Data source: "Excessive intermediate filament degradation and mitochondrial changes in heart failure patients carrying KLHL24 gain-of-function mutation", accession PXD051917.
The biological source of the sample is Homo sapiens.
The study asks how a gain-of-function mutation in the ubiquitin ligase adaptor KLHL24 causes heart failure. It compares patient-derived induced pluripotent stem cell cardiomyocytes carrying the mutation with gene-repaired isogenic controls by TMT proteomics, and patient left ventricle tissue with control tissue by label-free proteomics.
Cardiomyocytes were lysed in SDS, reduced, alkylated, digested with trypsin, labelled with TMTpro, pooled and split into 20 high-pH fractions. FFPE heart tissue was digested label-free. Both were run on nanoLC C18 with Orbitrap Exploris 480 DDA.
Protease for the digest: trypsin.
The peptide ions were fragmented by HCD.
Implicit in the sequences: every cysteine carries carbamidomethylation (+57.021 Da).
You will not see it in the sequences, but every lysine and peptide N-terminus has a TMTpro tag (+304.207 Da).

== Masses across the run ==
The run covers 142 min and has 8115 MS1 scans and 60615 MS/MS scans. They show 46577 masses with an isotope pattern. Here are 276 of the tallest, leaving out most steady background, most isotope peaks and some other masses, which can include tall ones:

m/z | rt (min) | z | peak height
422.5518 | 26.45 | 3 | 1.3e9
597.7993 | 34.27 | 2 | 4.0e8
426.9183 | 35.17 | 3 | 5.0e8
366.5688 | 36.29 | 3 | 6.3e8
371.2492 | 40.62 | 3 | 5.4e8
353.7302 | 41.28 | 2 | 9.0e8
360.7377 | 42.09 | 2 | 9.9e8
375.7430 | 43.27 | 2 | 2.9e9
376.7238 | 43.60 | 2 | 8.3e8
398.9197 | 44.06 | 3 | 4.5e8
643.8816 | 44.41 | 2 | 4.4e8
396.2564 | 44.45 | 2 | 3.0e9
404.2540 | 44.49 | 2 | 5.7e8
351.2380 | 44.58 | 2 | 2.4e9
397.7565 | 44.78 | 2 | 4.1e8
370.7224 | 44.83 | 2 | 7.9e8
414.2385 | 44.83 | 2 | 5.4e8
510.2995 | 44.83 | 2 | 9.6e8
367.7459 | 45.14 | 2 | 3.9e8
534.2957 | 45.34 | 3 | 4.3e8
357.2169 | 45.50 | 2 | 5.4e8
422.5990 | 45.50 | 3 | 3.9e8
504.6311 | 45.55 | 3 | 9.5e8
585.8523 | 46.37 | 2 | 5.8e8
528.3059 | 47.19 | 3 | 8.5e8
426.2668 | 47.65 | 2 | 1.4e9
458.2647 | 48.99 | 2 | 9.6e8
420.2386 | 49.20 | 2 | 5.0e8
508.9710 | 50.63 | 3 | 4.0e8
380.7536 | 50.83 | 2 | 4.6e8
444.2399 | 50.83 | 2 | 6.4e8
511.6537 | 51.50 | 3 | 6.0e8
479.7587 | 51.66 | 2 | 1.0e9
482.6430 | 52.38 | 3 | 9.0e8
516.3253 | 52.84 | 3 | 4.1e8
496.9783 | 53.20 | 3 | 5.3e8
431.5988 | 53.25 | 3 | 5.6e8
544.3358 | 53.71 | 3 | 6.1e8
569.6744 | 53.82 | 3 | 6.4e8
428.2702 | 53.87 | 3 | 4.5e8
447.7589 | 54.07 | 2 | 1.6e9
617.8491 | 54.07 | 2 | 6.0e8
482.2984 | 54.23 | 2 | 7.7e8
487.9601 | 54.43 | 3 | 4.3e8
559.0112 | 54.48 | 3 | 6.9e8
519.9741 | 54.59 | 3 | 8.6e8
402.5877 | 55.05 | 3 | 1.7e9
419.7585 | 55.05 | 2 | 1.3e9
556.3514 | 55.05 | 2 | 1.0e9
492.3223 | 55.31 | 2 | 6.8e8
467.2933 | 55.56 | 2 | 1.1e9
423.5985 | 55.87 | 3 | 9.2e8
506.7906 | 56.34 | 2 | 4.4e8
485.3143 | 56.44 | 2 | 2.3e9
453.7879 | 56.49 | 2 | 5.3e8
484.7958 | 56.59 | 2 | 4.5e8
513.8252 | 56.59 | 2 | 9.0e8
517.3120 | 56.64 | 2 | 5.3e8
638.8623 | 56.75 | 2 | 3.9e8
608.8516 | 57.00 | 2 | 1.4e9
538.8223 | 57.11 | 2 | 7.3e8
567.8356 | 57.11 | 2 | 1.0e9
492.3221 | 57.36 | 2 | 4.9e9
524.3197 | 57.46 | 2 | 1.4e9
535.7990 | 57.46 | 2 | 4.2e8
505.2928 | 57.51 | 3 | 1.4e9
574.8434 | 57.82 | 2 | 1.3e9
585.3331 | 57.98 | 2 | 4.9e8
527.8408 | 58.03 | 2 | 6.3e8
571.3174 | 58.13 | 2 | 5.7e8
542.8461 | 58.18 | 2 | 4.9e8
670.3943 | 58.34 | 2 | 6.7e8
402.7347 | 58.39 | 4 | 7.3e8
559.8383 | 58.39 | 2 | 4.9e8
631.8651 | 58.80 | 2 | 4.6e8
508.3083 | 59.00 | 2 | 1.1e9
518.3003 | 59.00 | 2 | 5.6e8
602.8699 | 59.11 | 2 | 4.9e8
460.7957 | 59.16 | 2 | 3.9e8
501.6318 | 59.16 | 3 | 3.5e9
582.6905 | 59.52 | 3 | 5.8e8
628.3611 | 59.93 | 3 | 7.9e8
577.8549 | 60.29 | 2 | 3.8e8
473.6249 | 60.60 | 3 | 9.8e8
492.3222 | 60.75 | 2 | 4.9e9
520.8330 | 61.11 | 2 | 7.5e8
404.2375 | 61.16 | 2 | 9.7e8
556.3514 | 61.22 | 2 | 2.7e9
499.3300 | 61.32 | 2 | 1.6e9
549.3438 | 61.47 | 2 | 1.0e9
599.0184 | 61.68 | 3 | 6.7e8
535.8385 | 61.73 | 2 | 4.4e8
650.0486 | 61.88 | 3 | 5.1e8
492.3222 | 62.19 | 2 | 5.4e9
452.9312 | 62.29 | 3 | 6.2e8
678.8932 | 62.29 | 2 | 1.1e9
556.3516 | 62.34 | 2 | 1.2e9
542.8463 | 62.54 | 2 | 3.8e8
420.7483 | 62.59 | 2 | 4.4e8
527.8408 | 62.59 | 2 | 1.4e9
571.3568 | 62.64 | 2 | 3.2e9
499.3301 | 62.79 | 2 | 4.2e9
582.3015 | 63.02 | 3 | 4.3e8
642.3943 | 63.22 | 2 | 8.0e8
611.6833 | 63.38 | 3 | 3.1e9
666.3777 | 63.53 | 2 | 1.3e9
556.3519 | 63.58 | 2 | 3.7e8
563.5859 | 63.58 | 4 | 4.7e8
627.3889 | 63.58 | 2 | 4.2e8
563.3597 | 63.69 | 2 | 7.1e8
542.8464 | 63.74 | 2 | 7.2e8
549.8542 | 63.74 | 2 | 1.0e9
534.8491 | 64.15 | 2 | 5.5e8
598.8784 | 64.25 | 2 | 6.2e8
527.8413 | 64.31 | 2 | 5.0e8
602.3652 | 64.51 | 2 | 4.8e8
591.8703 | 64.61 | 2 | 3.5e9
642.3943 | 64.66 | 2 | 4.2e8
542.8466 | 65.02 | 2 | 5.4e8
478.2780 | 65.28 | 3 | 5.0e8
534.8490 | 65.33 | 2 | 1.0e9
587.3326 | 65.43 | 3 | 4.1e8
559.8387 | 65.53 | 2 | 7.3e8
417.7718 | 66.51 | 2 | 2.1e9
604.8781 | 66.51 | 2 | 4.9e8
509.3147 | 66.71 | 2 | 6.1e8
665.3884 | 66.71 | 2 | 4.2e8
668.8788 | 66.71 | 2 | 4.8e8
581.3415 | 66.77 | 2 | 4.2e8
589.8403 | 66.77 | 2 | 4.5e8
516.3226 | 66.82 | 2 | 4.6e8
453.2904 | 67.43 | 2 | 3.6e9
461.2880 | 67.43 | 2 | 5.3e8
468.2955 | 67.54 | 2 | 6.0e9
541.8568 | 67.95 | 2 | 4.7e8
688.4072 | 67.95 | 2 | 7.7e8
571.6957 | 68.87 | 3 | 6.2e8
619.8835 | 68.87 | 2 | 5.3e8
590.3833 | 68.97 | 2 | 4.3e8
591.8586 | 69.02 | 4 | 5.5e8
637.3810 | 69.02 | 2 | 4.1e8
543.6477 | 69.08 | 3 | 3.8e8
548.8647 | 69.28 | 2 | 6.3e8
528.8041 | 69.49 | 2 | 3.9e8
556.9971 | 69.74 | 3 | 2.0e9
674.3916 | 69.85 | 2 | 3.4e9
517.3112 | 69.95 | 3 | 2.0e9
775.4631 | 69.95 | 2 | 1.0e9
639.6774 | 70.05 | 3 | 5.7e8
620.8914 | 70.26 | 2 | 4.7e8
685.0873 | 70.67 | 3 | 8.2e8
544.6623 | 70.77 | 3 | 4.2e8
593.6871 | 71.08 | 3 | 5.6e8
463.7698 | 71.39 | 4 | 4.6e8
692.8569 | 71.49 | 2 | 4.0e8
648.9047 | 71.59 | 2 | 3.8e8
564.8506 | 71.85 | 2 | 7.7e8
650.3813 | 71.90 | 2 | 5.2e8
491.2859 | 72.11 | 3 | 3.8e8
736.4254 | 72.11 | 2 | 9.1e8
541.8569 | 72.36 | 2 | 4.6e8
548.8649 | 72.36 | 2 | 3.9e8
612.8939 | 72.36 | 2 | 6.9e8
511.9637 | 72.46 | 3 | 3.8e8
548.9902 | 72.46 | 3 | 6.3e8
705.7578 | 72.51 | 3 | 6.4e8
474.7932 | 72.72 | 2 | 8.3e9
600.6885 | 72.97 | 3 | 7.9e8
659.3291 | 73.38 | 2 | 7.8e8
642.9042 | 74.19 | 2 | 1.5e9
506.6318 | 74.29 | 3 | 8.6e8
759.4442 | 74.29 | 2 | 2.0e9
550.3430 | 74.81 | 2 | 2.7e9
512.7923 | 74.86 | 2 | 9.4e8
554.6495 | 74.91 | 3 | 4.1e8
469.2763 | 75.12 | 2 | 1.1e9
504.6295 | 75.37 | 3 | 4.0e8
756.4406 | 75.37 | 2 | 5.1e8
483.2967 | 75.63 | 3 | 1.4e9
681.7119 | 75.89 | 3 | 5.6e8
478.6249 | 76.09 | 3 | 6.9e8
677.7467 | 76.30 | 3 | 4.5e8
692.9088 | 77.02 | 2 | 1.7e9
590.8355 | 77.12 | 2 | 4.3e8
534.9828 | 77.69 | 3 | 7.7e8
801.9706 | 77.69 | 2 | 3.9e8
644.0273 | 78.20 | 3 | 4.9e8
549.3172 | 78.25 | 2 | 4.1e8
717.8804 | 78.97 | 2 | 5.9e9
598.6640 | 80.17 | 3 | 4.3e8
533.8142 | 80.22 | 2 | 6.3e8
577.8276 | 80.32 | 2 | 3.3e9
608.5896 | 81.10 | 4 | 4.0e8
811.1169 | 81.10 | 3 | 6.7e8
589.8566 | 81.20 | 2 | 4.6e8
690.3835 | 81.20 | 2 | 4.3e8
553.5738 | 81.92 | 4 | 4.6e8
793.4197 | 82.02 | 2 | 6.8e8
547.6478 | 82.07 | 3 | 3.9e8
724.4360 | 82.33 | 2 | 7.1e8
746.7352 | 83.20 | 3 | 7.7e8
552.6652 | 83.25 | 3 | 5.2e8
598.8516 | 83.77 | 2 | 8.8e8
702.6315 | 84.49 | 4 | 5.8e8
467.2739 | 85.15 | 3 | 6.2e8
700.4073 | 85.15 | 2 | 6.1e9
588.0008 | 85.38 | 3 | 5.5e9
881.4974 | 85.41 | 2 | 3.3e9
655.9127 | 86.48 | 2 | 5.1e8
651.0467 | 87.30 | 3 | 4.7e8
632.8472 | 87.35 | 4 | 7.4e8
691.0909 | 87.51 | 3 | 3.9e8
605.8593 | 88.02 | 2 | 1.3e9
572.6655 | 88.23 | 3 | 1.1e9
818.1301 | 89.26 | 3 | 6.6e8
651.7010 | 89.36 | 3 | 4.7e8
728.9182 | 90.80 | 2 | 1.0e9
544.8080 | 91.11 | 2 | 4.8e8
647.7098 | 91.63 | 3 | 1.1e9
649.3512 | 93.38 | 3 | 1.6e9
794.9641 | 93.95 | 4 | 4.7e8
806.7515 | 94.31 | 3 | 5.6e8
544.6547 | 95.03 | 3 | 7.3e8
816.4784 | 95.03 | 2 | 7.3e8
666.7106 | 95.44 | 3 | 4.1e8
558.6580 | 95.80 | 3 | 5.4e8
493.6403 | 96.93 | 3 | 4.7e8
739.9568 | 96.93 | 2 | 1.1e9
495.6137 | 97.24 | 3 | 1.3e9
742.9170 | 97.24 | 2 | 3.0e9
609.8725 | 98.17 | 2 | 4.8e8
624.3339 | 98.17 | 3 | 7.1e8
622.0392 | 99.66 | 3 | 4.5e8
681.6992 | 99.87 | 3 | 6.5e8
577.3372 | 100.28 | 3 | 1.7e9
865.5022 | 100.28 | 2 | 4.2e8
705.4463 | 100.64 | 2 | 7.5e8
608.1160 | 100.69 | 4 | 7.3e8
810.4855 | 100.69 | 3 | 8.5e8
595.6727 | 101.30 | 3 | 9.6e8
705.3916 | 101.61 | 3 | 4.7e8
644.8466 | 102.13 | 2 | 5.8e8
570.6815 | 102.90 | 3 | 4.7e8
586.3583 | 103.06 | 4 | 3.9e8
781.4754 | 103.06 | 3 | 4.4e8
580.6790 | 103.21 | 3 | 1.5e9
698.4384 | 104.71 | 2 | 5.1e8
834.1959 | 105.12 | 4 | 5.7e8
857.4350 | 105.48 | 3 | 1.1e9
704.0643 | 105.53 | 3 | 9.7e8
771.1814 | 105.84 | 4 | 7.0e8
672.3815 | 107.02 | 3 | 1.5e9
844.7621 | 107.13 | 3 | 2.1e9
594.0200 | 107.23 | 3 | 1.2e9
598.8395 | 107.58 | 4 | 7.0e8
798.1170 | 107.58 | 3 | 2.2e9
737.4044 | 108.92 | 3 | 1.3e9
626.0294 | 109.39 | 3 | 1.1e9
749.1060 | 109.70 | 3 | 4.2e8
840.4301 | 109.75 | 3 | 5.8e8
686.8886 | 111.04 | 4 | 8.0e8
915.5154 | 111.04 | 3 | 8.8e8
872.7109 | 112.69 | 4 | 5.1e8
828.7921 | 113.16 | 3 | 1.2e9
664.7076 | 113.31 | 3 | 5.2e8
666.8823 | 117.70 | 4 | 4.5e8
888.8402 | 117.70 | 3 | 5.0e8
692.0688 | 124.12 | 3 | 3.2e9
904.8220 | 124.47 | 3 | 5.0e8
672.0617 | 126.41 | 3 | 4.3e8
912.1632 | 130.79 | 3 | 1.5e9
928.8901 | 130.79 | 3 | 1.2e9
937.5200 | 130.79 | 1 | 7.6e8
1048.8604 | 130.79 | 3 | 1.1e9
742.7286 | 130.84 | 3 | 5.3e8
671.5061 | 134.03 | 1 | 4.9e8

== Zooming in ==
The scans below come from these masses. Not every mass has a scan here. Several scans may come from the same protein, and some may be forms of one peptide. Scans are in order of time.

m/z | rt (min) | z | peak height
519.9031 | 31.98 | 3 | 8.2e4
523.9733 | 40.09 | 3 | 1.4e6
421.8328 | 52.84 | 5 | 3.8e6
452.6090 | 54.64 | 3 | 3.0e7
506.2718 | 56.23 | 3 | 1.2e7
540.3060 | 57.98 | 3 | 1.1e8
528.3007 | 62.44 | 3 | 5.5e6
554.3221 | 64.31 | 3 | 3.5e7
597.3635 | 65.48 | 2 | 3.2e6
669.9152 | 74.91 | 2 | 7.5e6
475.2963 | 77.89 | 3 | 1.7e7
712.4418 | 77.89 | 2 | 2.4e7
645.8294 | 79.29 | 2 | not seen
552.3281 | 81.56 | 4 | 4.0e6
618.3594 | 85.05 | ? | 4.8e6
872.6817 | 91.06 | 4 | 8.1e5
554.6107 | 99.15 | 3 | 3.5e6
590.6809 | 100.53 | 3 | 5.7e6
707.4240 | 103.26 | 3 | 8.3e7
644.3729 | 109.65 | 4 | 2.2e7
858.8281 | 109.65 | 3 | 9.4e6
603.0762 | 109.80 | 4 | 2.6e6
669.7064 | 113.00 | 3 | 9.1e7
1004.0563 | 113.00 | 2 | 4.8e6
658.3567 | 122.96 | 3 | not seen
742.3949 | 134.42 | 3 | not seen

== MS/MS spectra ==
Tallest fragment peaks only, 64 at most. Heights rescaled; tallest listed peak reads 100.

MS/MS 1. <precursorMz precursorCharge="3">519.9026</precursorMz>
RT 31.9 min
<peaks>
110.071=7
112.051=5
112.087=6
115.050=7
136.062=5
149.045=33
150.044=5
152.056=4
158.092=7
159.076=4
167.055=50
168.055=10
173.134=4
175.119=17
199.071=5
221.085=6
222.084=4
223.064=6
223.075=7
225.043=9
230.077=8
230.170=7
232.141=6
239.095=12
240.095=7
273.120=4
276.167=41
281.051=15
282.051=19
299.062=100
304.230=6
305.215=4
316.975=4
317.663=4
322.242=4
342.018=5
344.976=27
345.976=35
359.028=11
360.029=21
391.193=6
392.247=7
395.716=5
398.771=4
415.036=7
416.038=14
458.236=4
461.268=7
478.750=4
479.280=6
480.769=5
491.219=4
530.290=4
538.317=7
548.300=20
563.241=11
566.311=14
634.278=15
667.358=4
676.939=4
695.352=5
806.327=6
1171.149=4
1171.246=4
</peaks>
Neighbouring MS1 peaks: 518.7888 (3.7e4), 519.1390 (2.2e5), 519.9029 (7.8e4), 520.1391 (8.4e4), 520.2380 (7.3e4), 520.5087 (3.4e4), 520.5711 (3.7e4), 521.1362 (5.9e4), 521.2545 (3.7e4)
Candidate sequences:
  SSSEGGDAGN[Deamidated]DTR | 0.98
Protein: Hepatoma-derived growth factor-related protein 3 (HDGFL3, Q9Y3E1)
Interpreted peaks: 276.167 y2; 548.300 b3-H2O; 175.119 y1; 634.278 y6; 566.311 b3; 563.241 y5; 230.077 int GGD; 158.092 y1-NH3; 461.268 b2-H2O; 392.247 b1; 538.317 a3; 112.087 imm(R-NH3); 479.280 b2; 806.327 y8; 391.193 y3; 695.352 b4; 667.358 a4; 305.215 intact tag; 273.120 y5-H2O²⁺

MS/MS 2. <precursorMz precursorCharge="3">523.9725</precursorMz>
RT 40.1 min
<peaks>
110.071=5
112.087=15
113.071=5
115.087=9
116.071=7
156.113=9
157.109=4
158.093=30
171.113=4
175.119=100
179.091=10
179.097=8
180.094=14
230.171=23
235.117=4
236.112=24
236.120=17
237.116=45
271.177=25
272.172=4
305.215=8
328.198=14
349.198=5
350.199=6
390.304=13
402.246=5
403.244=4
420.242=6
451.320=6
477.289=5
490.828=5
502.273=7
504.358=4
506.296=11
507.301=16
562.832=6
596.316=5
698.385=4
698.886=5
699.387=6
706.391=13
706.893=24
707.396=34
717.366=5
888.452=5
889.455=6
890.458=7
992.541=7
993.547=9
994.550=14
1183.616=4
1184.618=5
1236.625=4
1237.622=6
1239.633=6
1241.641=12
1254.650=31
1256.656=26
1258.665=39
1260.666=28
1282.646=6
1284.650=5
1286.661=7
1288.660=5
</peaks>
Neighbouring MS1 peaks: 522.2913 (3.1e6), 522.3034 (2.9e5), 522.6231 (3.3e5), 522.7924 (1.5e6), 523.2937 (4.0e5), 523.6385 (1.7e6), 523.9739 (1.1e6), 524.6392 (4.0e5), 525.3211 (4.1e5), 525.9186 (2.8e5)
Candidate sequences:
  DKSQGAQAR as its M+1 isotope | 0.99
Protein: Suppressor of SWI4 1 homolog (PPAN, Q9NQ55)
Interpreted peaks: 175.119 y1; 158.093 y1-NH3; 112.087 imm(R-NH3); 179.097 y3-NH3²⁺; 305.215 intact tag; 502.273 y5; 420.242 b1; 562.832 b5²⁺; 717.366 y7; 157.109 y1-H2O

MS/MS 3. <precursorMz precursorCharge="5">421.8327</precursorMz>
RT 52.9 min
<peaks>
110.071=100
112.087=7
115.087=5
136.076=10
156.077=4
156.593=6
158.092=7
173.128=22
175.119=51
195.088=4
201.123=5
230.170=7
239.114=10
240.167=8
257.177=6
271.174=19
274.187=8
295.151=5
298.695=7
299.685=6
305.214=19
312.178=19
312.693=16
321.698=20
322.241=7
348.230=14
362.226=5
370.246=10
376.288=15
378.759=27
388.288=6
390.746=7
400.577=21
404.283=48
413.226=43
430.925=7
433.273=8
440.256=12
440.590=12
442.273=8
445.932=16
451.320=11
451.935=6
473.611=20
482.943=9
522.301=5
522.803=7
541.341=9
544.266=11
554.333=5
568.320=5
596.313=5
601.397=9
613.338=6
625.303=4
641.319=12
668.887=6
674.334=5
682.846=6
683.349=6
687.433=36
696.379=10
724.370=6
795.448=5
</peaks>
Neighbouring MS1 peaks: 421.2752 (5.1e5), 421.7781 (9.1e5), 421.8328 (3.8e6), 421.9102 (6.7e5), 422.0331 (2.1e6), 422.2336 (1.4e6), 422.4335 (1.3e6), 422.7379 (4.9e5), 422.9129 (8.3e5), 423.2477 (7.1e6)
Candidate sequences:
  VHTVVDRPQQPMTHR | 0.99
Protein: BAG family molecular chaperone regulator 3 (BAG3, O95817)
Interpreted peaks: 110.071 imm(H); 175.119 y1; 404.283 b1; 413.226 y3; 173.128 int TV-CO; 321.698 b3²⁺; 271.174 b2²⁺; 312.178 y2; 305.214 intact tag; 312.693 b3-H2O²⁺; 376.288 a1; 641.319 y5; 544.266 y4; 239.114 int HT; 541.341 b2; 158.092 y1-NH3; 112.087 imm(R-NH3); 683.349 y11²⁺+i; 682.846 y11²⁺; 156.593 y2²⁺; 668.887 b9²⁺; 362.226 b4-H2O²⁺; 201.123 int TV; 674.334 y11-NH3²⁺; 295.151 y2-NH3

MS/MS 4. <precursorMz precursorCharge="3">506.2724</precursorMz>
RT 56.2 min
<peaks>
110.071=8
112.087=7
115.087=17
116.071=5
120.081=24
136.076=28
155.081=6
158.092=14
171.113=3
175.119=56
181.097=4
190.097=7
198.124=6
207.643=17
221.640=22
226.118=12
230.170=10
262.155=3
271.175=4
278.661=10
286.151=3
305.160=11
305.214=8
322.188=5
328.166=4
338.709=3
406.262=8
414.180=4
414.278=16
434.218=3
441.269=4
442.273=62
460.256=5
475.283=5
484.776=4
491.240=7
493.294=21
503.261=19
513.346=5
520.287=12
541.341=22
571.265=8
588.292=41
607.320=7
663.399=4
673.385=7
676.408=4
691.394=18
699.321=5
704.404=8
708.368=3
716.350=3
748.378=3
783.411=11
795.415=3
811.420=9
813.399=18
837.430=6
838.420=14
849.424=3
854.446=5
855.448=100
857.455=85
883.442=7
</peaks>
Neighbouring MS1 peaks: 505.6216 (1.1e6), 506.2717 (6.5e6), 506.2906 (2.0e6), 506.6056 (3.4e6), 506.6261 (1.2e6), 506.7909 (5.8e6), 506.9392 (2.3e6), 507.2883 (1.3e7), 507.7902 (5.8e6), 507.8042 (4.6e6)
Candidate sequences:
  HVYPQPGMQR | 0.99
Protein: BAG family molecular chaperone regulator 3 (BAG3, O95817)
Interpreted peaks: 442.273 b1; 175.119 y1; 588.292 y5; 136.076 imm(Y); 541.341 b2; 221.640 b1²⁺; 813.399 y7; 414.278 a1; 158.092 y1-NH3; 305.214 intact tag; 704.404 b3; 110.071 imm(H); 571.265 y5-NH3; 491.240 y4; 112.087 imm(R-NH3); 513.346 a2; 699.321 y6-NH3; 676.408 a3; 414.180 int QPGM; 271.175 b2²⁺; 716.350 y6; 286.151 y2-NH3; 434.218 y3

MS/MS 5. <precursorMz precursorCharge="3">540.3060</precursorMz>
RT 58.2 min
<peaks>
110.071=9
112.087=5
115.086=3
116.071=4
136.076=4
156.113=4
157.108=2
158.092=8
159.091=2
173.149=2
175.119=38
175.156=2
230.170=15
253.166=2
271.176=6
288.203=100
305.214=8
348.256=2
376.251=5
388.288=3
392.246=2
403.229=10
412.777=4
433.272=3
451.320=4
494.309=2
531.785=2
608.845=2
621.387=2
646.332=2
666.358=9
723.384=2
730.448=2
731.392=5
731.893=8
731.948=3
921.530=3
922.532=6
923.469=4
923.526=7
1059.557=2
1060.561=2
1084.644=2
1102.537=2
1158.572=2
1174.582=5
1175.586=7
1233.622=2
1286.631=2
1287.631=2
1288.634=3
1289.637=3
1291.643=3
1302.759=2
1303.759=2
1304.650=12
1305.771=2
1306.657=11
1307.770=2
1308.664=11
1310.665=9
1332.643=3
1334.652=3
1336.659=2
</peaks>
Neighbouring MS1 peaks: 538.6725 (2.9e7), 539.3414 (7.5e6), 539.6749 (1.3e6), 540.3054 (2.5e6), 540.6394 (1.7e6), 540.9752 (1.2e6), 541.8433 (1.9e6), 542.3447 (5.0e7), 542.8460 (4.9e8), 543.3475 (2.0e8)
Candidate sequences:
  SKYNDDIR | 0.99
Protein: Mitochondrial fission 1 protein (FIS1, Q9Y3D6)
Interpreted peaks: 288.203 y2; 175.119 y1; 403.229 y3; 666.358 b6²⁺; 305.214 intact tag; 158.092 y1-NH3; 271.176 y2-NH3; 112.087 imm(R-NH3); 412.777 b2²⁺; 136.076 imm(Y); 608.845 b5²⁺; 392.246 b1; 494.309 b3²⁺; 157.108 y1-H2O

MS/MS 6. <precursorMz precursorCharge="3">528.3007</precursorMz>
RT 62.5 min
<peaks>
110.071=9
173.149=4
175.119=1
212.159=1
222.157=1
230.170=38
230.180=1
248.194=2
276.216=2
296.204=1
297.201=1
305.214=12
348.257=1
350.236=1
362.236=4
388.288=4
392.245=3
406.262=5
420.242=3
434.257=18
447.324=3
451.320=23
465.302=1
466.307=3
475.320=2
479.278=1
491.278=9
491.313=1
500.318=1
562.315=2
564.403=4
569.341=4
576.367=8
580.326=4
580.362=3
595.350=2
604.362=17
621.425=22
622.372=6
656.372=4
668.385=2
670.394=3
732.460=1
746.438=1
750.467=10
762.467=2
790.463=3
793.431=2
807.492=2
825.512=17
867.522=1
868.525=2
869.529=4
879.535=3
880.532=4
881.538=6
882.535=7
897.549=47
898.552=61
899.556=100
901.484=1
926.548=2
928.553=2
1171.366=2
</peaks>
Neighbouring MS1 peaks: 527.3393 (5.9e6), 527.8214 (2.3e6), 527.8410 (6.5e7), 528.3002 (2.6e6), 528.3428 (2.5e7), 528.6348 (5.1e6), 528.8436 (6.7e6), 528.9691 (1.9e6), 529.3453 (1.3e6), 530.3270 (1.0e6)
Candidate sequences:
  SSTPLHSPSPIR | 0.90
Protein: BAG family molecular chaperone regulator 3 (BAG3, O95817)
Interpreted peaks: 305.214 intact tag; 110.071 imm(H); 580.326 b3; 569.341 y5; 656.372 y6; 392.245 b1; 790.463 b5; 562.315 b3-H2O; 793.431 y7; 762.467 a5; 175.119 y1; 479.278 b2

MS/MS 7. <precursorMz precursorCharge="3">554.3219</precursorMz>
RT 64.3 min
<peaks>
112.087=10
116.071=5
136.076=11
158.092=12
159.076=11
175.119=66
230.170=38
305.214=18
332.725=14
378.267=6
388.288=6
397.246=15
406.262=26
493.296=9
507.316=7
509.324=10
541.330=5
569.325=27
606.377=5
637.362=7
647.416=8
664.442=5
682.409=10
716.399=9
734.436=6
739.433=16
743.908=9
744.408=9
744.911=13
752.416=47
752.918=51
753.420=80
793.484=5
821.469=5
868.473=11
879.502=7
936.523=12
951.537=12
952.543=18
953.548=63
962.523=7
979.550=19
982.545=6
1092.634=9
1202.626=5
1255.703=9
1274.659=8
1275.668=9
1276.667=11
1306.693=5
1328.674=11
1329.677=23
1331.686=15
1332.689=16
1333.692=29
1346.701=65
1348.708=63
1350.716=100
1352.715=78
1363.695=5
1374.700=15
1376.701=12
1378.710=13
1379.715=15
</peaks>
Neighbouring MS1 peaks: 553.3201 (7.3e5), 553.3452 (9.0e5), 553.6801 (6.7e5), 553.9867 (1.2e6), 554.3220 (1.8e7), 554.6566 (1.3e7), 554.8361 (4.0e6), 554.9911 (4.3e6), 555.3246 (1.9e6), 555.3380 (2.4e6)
Candidate sequences:
  TYLGEEGKR | 0.99
Protein: N-terminal Xaa-Pro-Lys N-methyltransferase 1 (NTMT1, Q9BV86)
Interpreted peaks: 175.119 y1; 569.325 b2; 406.262 b1; 979.550 y6; 305.214 intact tag; 739.433 b4; 397.246 y4²⁺; 332.725 y3²⁺; 158.092 y1-NH3; 868.473 b5; 136.076 imm(Y); 682.409 b3; 112.087 imm(R-NH3); 1092.634 y7; 1255.703 y8; 647.416 y3-NH3; 962.523 y6-NH3; 378.267 a1; 664.442 y3; 541.330 a2; 793.484 y4

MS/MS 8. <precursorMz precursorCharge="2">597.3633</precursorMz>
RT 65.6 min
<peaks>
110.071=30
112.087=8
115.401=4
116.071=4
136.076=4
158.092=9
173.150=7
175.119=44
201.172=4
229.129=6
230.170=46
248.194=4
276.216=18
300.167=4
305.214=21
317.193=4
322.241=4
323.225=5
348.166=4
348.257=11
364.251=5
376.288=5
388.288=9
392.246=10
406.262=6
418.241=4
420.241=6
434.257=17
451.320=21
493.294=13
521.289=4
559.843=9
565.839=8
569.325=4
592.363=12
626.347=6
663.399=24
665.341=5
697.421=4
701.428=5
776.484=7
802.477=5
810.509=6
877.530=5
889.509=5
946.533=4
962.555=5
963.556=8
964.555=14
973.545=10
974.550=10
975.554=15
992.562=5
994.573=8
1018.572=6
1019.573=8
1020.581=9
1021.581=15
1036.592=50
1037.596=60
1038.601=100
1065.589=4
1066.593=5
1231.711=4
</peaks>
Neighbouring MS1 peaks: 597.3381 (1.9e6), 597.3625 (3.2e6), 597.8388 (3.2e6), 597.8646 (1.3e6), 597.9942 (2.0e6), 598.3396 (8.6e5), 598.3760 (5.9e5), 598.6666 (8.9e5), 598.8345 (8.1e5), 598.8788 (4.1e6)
Candidate sequences:
  STVALTAAR | 0.99
Protein: RNA cytidine acetyltransferase (NAT10, Q9H0A0)
Interpreted peaks: 175.119 y1; 663.399 b4; 305.214 intact tag; 493.294 b2; 592.363 b3; 392.246 b1; 158.092 y1-NH3; 112.087 imm(R-NH3); 776.484 b5; 229.129 y2-NH3; 877.530 b6; 701.428 y7; 802.477 y8; 364.251 a1; 317.193 y3; 300.167 y3-NH3; 418.241 y4

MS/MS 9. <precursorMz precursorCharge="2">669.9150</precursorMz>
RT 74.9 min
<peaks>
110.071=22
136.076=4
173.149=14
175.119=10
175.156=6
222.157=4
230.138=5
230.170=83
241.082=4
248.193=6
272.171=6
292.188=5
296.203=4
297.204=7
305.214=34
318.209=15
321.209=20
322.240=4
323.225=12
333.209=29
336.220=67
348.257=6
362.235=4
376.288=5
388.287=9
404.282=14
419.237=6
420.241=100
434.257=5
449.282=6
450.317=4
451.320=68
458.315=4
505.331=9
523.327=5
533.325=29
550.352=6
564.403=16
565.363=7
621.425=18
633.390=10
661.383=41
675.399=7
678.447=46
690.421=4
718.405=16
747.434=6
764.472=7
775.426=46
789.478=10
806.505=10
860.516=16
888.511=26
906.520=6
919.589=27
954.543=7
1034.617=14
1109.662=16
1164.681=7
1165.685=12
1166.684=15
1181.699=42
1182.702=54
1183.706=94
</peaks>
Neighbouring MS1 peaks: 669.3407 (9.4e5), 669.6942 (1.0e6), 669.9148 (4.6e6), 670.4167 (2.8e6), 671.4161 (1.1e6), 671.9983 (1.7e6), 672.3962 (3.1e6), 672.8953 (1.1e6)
Candidate sequences:
  DLQGGIK | 0.99
Protein: RalA-binding protein 1 (RALBP1, Q15311)
Interpreted peaks: 420.241 b1; 451.320 y1; 678.447 y4; 775.426 b5; 661.383 b3; 305.214 intact tag; 533.325 b2; 919.589 y6; 888.511 b6; 621.425 y3; 718.405 b4; 860.516 a6; 564.403 y2; 633.390 a3; 789.478 y5-NH3; 806.505 y5; 505.331 a2; 747.434 a5

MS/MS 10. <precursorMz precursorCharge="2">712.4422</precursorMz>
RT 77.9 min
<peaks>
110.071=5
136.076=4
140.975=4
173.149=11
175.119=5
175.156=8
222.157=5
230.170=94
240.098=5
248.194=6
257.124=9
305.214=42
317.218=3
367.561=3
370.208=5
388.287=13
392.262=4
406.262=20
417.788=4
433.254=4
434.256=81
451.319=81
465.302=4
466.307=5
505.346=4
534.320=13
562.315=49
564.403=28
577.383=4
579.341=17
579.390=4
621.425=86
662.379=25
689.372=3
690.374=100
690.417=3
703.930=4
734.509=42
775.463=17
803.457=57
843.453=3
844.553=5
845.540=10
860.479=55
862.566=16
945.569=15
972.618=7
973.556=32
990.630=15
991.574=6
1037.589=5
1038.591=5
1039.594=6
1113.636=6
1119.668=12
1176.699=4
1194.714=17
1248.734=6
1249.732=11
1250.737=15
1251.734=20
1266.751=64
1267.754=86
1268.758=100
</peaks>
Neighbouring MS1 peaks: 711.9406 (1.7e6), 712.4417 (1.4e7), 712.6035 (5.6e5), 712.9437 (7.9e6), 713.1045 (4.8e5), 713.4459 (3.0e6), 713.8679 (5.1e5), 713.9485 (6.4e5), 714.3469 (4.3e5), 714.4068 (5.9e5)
Candidate sequences:
  EQQLGLK | 0.99
Protein: COP9 signalosome complex subunit 7a (COPS7A, Q9UBW8)
Interpreted peaks: 690.374 b3; 621.425 y3; 451.319 y1; 434.256 b1; 803.457 b4; 860.479 b5; 562.315 b2; 734.509 y4; 305.214 intact tag; 973.556 b6; 564.403 y2; 662.379 a3; 406.262 a1; 775.463 a4; 862.566 y5; 945.569 a6; 990.630 y6; 534.320 a2; 845.540 y5-NH3; 257.124 int QQ; 370.208 int QQL; 703.930 parent-NH3²⁺; 843.453 b5-NH3

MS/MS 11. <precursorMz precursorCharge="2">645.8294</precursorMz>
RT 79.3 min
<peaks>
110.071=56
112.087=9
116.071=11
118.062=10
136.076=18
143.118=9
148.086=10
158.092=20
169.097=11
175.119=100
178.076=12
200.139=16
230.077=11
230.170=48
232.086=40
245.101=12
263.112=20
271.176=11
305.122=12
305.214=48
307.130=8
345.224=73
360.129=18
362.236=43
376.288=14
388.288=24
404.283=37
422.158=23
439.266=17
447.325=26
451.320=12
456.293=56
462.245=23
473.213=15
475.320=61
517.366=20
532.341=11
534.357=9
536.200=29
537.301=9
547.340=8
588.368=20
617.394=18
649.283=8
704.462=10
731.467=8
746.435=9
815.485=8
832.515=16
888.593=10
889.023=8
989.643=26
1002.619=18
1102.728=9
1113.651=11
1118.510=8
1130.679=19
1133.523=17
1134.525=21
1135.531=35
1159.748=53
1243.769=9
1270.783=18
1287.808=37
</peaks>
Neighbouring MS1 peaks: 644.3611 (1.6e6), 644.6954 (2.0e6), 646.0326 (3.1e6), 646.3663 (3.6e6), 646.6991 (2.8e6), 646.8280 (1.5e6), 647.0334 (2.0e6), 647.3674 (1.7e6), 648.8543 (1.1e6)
Candidate sequences:
  TMMYDGIR | 0.90
Protein: RalA-binding protein 1 (RALBP1, Q15311)
Interpreted peaks: 175.119 y1; 345.224 y3; 305.214 intact tag; 158.092 y1-NH3; 136.076 imm(Y); 271.176 y2-NH3; 537.301 b2; 112.087 imm(R-NH3)

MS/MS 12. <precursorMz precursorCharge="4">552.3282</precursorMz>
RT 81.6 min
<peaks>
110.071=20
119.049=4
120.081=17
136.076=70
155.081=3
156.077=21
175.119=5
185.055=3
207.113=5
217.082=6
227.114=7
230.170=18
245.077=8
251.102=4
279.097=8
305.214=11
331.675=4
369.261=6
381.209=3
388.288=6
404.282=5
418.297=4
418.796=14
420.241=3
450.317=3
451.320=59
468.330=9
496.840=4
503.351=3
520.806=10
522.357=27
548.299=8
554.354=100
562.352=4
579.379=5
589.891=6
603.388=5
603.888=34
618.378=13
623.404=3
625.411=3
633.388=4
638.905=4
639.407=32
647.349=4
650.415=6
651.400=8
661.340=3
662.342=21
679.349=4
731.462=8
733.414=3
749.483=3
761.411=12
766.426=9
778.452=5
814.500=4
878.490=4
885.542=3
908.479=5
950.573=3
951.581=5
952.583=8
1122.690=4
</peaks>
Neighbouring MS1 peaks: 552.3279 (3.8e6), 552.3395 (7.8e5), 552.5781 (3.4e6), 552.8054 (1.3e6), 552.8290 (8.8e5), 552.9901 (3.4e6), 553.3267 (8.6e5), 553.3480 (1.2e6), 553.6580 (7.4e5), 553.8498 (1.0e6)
Candidate sequences:
  KVVGDVAYDEAK | 0.99
Protein: C-1-tetrahydrofolate synthase, cytoplasmic (MTHFD1, P11586)
Interpreted peaks: 554.354 b5²⁺; 136.076 imm(Y); 451.320 y1; 603.888 b6²⁺; 639.407 b7²⁺; 522.357 y2; 418.796 b2²⁺; 305.214 intact tag; 766.426 y4; 468.330 b3²⁺; 279.097 int YD; 651.400 y3; 245.077 int DE; 369.261 b1²⁺; 217.082 int DE-CO; 778.452 b9²⁺; 633.388 y3-H2O; 496.840 b4²⁺; 878.490 b11²⁺; 251.102 int YD-CO
Probably co-isolated: DQNVFVAQK [z=3] - 548.299 b2; 579.379 y2; 650.415 y3; 662.342 b3; 749.483 y4; 761.411 b4; 908.479 b5

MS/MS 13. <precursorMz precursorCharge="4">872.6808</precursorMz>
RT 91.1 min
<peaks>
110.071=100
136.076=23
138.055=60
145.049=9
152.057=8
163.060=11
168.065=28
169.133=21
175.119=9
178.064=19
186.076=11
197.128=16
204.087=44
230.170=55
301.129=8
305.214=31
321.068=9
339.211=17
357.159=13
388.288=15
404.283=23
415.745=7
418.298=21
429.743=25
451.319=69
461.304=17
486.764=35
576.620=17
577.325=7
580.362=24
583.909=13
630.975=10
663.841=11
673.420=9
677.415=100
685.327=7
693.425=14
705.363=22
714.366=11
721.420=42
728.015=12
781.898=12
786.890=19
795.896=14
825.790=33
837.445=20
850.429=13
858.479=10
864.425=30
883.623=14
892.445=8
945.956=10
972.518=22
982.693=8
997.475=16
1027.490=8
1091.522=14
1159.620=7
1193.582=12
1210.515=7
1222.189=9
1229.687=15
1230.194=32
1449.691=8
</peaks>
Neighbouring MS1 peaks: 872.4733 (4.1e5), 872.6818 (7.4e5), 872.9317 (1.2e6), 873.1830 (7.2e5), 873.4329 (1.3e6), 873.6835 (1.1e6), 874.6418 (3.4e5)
Candidate sequences:
  VGPYHNPQETYHYYQLPVCCPEK | 0.99
Protein: Transmembrane 9 superfamily member 1 (TM9SF1, O15321)
Interpreted peaks: 677.415 y3; 110.071 imm(H); 451.319 y1; 721.420 b4; 486.764 b6²⁺; 305.214 intact tag; 864.425 b12²⁺; 429.743 b5²⁺; 580.362 y2; 136.076 imm(Y); 404.283 b1; 972.518 b6; 705.363 b10-H2O²⁺; 169.133 int PV-CO; 837.445 y4; 786.890 b11-H2O²⁺; 576.620 b12³⁺; 339.211 y3²⁺; 461.304 b2; 197.128 int PV; 997.475 y5; 693.425 a4; 795.896 b11²⁺; 1091.522 b15²⁺; 357.159 int PVC; 728.015 b15³⁺; 663.841 b9²⁺; 714.366 b10²⁺; 945.956 b13²⁺; 630.975 b13³⁺; 858.479 b5; 321.068 int CC; 301.129 int YH; 1027.490 b14²⁺; 685.327 b14³⁺

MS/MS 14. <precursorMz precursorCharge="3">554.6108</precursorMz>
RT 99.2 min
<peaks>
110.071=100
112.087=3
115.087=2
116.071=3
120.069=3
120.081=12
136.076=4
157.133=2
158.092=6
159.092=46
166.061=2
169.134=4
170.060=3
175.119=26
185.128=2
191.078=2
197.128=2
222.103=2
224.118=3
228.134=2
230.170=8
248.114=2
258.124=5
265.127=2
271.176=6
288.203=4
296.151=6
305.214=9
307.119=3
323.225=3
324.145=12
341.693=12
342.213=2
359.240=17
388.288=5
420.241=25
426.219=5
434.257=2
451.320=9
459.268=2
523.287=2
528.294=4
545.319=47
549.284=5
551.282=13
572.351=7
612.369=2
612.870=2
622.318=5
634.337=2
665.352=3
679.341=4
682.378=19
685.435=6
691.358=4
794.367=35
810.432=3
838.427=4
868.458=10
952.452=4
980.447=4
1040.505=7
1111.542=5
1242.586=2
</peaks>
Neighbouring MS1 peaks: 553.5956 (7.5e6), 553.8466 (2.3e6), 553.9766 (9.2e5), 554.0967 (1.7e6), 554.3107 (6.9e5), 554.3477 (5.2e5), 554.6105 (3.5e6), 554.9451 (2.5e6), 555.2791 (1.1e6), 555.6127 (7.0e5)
Candidate sequences:
  DMAGDWHWALR | 0.99
Protein: Protein spinster homolog 1 (SPNS1, Q9H2V7)
Interpreted peaks: 110.071 imm(H); 545.319 y4; 159.092 imm(W); 794.367 b5; 175.119 y1; 420.241 b1; 682.378 y5; 359.240 y3; 551.282 b2; 324.145 int WH; 341.693 y5²⁺; 868.458 y6; 305.214 intact tag; 1040.505 y8; 158.092 y1-NH3; 271.176 y2-NH3; 296.151 int WH-CO; 258.124 int WA; 426.219 y6-NH3²⁺; 1111.542 y9; 622.318 b3; 288.203 y2; 679.341 b4; 952.452 a6; 980.447 b6; 528.294 y4-NH3; 112.087 imm(R-NH3); 665.352 y5-NH3; 1242.586 y10; 157.133 int AL-CO; 523.287 a2; 185.128 int AL; 342.213 y3-NH3

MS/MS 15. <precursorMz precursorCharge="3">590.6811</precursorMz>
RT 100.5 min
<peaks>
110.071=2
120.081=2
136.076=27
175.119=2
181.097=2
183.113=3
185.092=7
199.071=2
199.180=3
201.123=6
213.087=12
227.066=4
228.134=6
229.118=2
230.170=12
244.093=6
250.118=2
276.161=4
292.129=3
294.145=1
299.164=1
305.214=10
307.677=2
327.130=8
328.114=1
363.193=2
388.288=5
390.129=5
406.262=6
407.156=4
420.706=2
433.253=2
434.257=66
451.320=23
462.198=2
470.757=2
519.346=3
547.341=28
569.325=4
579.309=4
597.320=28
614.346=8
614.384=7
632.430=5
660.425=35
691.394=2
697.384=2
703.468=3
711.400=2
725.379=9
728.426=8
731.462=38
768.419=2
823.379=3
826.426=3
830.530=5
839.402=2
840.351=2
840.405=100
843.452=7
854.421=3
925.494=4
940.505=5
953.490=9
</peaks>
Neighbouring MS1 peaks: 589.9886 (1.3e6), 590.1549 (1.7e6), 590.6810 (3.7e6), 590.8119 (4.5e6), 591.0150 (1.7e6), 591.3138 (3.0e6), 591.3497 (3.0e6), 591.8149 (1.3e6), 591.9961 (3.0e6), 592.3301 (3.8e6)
Candidate sequences:
  ELLAVPDNYK | 0.99
Protein: Phosphoserine aminotransferase (PSAT1, Q9Y617)
Interpreted peaks: 434.257 b1; 731.462 b4; 660.425 b3; 547.341 b2; 136.076 imm(Y); 451.320 y1; 213.087 int PD; 305.214 intact tag; 728.426 y3; 327.130 int PDN; 185.092 int PD-CO; 843.452 y4; 614.384 y2; 406.262 a1; 940.505 y5; 830.530 b5; 632.430 a3; 826.426 y4-NH3; 519.346 a2; 703.468 a4; 470.757 y5²⁺; 711.400 y3-NH3

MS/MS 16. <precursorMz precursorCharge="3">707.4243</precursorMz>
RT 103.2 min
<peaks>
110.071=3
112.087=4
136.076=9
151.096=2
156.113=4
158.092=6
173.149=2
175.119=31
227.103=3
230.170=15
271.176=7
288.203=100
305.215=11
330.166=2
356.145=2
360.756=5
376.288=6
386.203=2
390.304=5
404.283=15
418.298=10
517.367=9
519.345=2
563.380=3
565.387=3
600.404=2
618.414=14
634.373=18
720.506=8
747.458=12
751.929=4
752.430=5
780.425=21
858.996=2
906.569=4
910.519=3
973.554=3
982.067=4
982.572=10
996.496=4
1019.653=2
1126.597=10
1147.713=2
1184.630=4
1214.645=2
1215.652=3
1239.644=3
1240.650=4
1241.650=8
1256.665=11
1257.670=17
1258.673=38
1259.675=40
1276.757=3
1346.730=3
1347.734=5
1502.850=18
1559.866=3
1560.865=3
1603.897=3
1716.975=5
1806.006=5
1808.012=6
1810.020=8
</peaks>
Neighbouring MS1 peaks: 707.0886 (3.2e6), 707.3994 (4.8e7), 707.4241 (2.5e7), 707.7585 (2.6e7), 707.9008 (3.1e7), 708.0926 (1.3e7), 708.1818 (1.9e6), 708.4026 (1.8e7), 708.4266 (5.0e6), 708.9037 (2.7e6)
Candidate sequences:
  VLTPEEQLADKLR | 0.99
Protein: Eukaryotic translation initiation factor 3 subunit J (EIF3J, O75822)
Interpreted peaks: 288.203 y2; 175.119 y1; 1502.850 y10; 404.283 b1; 618.414 b3; 305.215 intact tag; 517.367 b2; 720.506 y3; 271.176 y2-NH3; 376.288 a1; 158.092 y1-NH3; 360.756 y3²⁺; 752.430 y10²⁺+i; 1716.975 y12; 751.929 y10²⁺; 906.569 y5; 112.087 imm(R-NH3); 227.103 int PE; 1603.897 y11; 973.554 b6; 1276.757 y8; 600.404 b3-H2O; 858.996 y12²⁺; 356.145 int PEE; 1147.713 y7; 1019.653 y6
Probably co-isolated: ITDLYTDLR [z=2] - 519.345 b2; 634.373 b3; 747.458 b4; 780.425 y6; 910.519 b5; 996.496 y8; 1126.597 b7

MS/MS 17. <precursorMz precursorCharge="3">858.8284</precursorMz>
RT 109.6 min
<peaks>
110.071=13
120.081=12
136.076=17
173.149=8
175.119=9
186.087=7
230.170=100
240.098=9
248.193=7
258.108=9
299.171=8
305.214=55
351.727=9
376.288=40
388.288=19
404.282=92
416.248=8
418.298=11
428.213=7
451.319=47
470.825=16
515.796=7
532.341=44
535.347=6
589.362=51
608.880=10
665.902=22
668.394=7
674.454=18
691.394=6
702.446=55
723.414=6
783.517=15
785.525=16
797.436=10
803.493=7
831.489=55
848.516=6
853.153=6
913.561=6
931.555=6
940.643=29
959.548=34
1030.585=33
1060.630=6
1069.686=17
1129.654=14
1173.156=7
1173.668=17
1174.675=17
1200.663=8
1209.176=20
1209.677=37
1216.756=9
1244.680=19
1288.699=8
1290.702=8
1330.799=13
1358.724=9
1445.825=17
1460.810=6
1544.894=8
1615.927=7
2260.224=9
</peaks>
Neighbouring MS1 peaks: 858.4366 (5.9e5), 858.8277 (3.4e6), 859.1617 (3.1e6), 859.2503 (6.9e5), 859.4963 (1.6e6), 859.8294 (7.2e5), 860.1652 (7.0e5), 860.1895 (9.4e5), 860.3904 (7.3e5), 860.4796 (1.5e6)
Candidate sequences:
  VQGLEQAVDNFEGKK | 0.99
Protein: BAG family molecular chaperone regulator 3 (BAG3, O95817)
Interpreted peaks: 404.282 b1; 831.489 b5; 305.214 intact tag; 702.446 b4; 589.362 b3; 451.319 y1; 532.341 b2; 376.288 a1; 959.548 b6; 1030.585 b7; 940.643 y3; 665.902 y6²⁺; 1244.680 b9; 674.454 a4; 1445.825 y7; 1069.686 y4; 470.825 y3²⁺; 1129.654 b8; 1330.799 y6; 120.081 imm(F); 608.880 y5²⁺; 1216.756 y5; 240.098 int EQ-H2O; 258.108 int EQ; 1358.724 b10; 299.171 int QGL; 1544.894 y8; 428.213 int QGLE; 1615.927 y9; 803.493 a5; 186.087 int QG; 853.153 parent-NH3³⁺; 535.347 y4²⁺; 723.414 y7²⁺; 931.555 a6

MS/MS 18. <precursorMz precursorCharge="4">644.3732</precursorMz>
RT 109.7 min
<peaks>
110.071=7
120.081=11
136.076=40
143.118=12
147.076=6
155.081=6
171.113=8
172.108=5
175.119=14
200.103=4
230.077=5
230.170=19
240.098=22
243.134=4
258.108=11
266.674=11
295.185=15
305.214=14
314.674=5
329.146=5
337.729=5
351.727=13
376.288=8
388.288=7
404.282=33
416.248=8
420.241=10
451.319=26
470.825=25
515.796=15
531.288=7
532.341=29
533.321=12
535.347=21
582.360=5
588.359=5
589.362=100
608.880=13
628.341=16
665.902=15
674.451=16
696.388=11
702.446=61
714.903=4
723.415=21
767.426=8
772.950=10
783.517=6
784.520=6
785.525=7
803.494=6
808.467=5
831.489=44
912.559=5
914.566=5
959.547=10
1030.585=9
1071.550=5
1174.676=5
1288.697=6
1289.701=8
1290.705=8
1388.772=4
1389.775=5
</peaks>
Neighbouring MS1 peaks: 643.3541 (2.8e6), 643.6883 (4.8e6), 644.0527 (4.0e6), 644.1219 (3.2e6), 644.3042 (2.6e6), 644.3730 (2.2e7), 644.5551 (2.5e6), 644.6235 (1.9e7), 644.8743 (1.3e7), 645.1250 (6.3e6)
Same neutral mass as scan 17, at another charge and at about the same time. Shared peaks include scan 17's b6, b7, y1, y3²⁺, y4²⁺, y5²⁺, y6²⁺ and y7²⁺.
Candidate sequences:
  VQGLEQAVDNFEGKK | 0.99
Protein: BAG family molecular chaperone regulator 3 (BAG3, O95817)
Interpreted peaks: 589.362 b3; 702.446 b4; 831.489 b5; 404.282 b1; 532.341 b2; 451.319 y1; 470.825 y3²⁺; 240.098 int EQ-H2O; 723.415 y7²⁺; 535.347 y4²⁺; 674.451 a4; 665.902 y6²⁺; 305.214 intact tag; 608.880 y5²⁺; 143.118 int GL-CO; 258.108 int EQ; 120.081 imm(F); 959.547 b6; 772.950 y8²⁺; 1030.585 b7; 376.288 a1; 171.113 int GL; 803.494 a5; 329.146 int EQA; 230.077 int DN; 172.108 int QA-CO; 808.467 y9²⁺; 714.903 y7-NH3²⁺; 200.103 int QA; 243.134 int LE

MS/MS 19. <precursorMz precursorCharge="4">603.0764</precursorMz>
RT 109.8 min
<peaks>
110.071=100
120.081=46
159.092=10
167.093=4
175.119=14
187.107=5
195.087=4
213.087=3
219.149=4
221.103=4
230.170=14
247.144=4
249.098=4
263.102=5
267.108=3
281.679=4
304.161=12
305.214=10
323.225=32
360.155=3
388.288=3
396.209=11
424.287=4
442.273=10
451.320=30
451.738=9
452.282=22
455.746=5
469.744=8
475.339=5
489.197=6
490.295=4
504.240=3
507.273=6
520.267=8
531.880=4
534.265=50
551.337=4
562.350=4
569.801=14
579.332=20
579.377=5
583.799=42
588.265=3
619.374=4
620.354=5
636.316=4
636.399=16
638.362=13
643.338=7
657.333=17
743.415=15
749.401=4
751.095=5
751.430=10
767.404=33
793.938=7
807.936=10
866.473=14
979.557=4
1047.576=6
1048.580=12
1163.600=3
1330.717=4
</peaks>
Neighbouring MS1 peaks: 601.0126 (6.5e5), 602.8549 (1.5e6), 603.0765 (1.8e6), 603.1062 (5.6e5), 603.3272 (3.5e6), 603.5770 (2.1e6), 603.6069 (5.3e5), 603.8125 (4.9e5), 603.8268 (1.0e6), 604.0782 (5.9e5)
Candidate sequences:
  HHPDFEVFVFDVGQK | 0.99
Protein: Di-N-acetylchitobiase (CTBS, Q01459)
Interpreted peaks: 110.071 imm(H); 534.265 b6²⁺; 120.081 imm(F); 583.799 b7²⁺; 451.320 y1; 579.332 b2; 657.333 b8²⁺; 636.399 y3; 396.209 b4²⁺; 442.273 b1; 305.214 intact tag; 469.744 b5²⁺; 489.197 int PDFE; 579.377 y2; 263.102 int DF; 281.679 y2-NH3²⁺; 979.557 y6-H2O; 551.337 a2; 562.350 y2-NH3; 619.374 y3-NH3; 219.149 int VF-CO; 247.144 int VF; 588.265 int PDFEV; 213.087 int PD; 360.155 int PDF

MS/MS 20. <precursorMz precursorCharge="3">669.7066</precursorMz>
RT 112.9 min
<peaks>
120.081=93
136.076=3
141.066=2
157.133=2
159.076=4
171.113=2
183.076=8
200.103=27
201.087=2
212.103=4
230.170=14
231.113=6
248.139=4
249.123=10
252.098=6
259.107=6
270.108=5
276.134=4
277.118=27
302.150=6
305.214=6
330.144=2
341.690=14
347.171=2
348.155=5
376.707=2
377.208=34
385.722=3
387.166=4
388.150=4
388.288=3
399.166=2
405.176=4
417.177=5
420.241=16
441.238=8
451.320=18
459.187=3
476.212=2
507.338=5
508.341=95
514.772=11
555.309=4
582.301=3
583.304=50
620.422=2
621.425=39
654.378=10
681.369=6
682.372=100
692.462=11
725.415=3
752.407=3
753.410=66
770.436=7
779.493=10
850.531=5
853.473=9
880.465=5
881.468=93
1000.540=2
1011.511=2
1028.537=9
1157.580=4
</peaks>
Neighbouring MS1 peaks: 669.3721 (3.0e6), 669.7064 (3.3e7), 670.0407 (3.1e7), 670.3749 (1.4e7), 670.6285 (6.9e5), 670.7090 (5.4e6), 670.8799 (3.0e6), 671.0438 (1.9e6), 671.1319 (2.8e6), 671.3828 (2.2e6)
Candidate sequences:
  DYVAQFEASALGK | 0.99
Protein: Apolipoprotein A-I (APOA1, P15497, Bos taurus), a common contaminant
Interpreted peaks: 682.372 b3; 508.341 y2; 120.081 imm(F); 881.468 b5; 753.410 b4; 583.304 b2; 621.425 y3; 200.103 int AQ; 277.118 int FE; 451.320 y1; 420.241 b1; 692.462 y4; 654.378 a3; 779.493 y5; 249.123 int FE-CO; 1028.537 b6; 853.473 a5; 183.076 int EA-H2O; 305.214 intact tag; 259.107 int FE-H2O; 850.531 y6; 348.155 int FEA; 405.176 int QFE; 1157.580 b7; 159.076 int AS; 555.309 a2; 387.166 int QFE-H2O; 248.139 int QF-CO; 276.134 int QF; 725.415 a4; 136.076 imm(Y); 1000.540 a6; 201.087 int EA; 171.113 int VA; 330.144 int FEA-H2O; 347.171 int AQF; 1011.511 b6-NH3; 476.212 int AQFE; 141.066 int AS-H2O

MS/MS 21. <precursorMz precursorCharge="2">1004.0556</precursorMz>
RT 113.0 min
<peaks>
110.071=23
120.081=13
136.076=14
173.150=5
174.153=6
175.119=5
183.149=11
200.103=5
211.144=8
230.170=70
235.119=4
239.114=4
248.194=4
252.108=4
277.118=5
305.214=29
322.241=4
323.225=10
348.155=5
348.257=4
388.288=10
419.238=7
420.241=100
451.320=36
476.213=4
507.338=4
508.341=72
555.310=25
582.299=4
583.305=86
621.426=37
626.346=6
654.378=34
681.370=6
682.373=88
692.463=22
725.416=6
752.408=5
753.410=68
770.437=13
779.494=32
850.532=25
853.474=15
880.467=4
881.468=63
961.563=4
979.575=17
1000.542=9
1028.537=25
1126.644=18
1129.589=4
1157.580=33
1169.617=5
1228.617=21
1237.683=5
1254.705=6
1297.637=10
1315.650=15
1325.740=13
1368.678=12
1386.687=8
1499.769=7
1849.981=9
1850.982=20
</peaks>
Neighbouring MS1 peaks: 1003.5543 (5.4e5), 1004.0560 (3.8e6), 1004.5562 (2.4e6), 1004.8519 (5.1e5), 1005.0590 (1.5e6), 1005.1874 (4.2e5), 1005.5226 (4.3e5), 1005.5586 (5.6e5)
Same neutral mass as scan 20, at another charge and at about the same time. Shared peaks include that scan's b6, b7, y1, y2, y3, y4, y5 and y6.
Candidate sequences:
  DYVAQFEASALGK | 0.99
Protein: Apolipoprotein A-I (APOA1, P15497, Bos taurus), a common contaminant
Interpreted peaks: 420.241 b1; 682.373 b3; 583.305 b2; 508.341 y2; 753.410 b4; 881.468 b5; 621.426 y3; 451.320 y1; 654.378 a3; 1157.580 b7; 779.494 y5; 305.214 intact tag; 850.532 y6; 1028.537 b6; 555.310 a2; 692.463 y4; 1228.617 b8; 1126.644 y8; 979.575 y7; 853.474 a5; 1315.650 b9; 136.076 imm(Y); 120.081 imm(F); 1325.740 y10; 1368.678 b10-H2O; 1297.637 b9-H2O; 1000.542 a6; 1386.687 b10; 1499.769 b11; 1254.705 y9; 725.416 a4; 200.103 int AQ; 1237.683 y9-NH3; 277.118 int FE; 348.155 int FEA; 1129.589 a7; 961.563 y7-H2O; 476.213 int AQFE

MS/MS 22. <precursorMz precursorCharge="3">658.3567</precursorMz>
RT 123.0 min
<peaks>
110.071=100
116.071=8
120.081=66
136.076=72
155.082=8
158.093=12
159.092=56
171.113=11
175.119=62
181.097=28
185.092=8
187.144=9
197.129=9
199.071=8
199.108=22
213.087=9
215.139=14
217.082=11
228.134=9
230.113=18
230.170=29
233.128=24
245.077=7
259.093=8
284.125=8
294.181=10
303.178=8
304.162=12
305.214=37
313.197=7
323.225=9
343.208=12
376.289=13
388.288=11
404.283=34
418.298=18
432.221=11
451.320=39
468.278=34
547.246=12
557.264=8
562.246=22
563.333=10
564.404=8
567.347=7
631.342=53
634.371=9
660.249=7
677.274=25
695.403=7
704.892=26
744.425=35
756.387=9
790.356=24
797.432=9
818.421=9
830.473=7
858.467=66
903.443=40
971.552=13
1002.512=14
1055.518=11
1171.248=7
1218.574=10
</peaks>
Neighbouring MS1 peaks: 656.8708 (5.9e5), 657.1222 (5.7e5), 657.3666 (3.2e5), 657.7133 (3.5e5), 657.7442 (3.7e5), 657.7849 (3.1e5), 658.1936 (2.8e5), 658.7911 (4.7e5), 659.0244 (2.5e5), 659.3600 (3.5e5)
Candidate sequences:
  YYLNLVLIDEEER | 0.99
Protein: Vacuolar protein sorting-associated protein 26B (VPS26B, Q4G0F5)
Interpreted peaks: 136.076 imm(Y); 858.467 b4; 175.119 y1; 631.342 b2; 903.443 y7; 305.214 intact tag; 744.425 b3; 468.278 b1; 677.274 y5; 790.356 y6; 562.246 y4; 1002.512 y8; 971.552 b5; 158.093 y1-NH3; 304.162 y2; 660.249 y5-NH3; 830.473 a4

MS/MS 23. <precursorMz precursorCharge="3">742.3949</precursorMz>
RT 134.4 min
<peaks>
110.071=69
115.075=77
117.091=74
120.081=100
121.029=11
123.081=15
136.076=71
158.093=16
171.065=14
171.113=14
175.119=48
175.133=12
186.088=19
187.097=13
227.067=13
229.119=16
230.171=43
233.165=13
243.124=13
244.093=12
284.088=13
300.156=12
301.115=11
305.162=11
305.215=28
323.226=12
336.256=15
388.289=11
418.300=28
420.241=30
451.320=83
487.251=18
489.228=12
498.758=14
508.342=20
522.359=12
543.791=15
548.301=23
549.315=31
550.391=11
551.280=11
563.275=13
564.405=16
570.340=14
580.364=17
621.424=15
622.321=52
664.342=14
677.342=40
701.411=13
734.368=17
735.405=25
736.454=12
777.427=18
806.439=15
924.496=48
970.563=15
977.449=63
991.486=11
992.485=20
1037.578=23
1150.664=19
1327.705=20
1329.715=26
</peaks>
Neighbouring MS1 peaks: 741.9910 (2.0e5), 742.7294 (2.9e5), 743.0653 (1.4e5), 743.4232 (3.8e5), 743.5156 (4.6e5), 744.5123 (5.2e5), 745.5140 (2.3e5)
Candidate sequences: unknown

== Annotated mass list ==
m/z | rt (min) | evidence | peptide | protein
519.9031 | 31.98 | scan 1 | SSSEGGDAGN[Deamidated]DTR | HDGFL3
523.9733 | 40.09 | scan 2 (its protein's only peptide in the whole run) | DKSQGAQAR as its M+1 isotope | PPAN (rests on one peptide)
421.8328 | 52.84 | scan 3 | VHTVVDRPQQPMTHR | BAG3
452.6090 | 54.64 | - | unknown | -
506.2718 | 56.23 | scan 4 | HVYPQPGMQR | BAG3
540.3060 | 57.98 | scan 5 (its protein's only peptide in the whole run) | SKYNDDIR | FIS1 (rests on one peptide)
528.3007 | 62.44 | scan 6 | SSTPLHSPSPIR | BAG3
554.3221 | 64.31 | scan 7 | TYLGEEGKR | NTMT1
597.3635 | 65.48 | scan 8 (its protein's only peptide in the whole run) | STVALTAAR | NAT10 (rests on one peptide)
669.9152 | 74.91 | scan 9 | DLQGGIK | RALBP1
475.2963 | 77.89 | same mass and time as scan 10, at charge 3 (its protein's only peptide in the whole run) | EQQLGLK | COPS7A (rests on one peptide)
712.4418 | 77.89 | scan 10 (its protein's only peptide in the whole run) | EQQLGLK | COPS7A (rests on one peptide)
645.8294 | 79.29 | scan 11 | TMMYDGIR | RALBP1
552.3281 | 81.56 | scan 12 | KVVGDVAYDEAK | MTHFD1
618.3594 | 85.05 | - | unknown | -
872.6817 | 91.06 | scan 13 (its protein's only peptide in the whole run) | VGPYHNPQETYHYYQLPVCCPEK | TM9SF1 (rests on one peptide)
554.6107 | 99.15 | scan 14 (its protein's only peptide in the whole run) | DMAGDWHWALR | SPNS1 (rests on one peptide)
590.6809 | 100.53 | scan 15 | ELLAVPDNYK | PSAT1
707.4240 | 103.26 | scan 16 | VLTPEEQLADKLR | EIF3J
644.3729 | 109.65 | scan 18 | VQGLEQAVDNFEGKK | BAG3
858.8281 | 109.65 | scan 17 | VQGLEQAVDNFEGKK | BAG3
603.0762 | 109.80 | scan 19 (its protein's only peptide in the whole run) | HHPDFEVFVFDVGQK | CTBS (rests on one peptide)
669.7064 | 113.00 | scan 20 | DYVAQFEASALGK | APOA1 of Bos taurus, a contaminant
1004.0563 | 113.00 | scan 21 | DYVAQFEASALGK | APOA1 of Bos taurus, a contaminant
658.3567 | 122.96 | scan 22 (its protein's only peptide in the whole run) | YYLNLVLIDEEER | VPS26B (rests on one peptide)
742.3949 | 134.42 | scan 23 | unknown | -

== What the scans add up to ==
- Scans 3, 4, 6, 17 and 18: 4 peptides of BAG family molecular chaperone regulator 3 (BAG3, O95817). These scans cover residues 112-121, 283-309 and 432-446 of its 575 residues.
- Scans 9 and 11: 2 peptides of RalA-binding protein 1 (RALBP1, Q15311). These scans cover residues 201-208 and 415-421 of its 655 residues.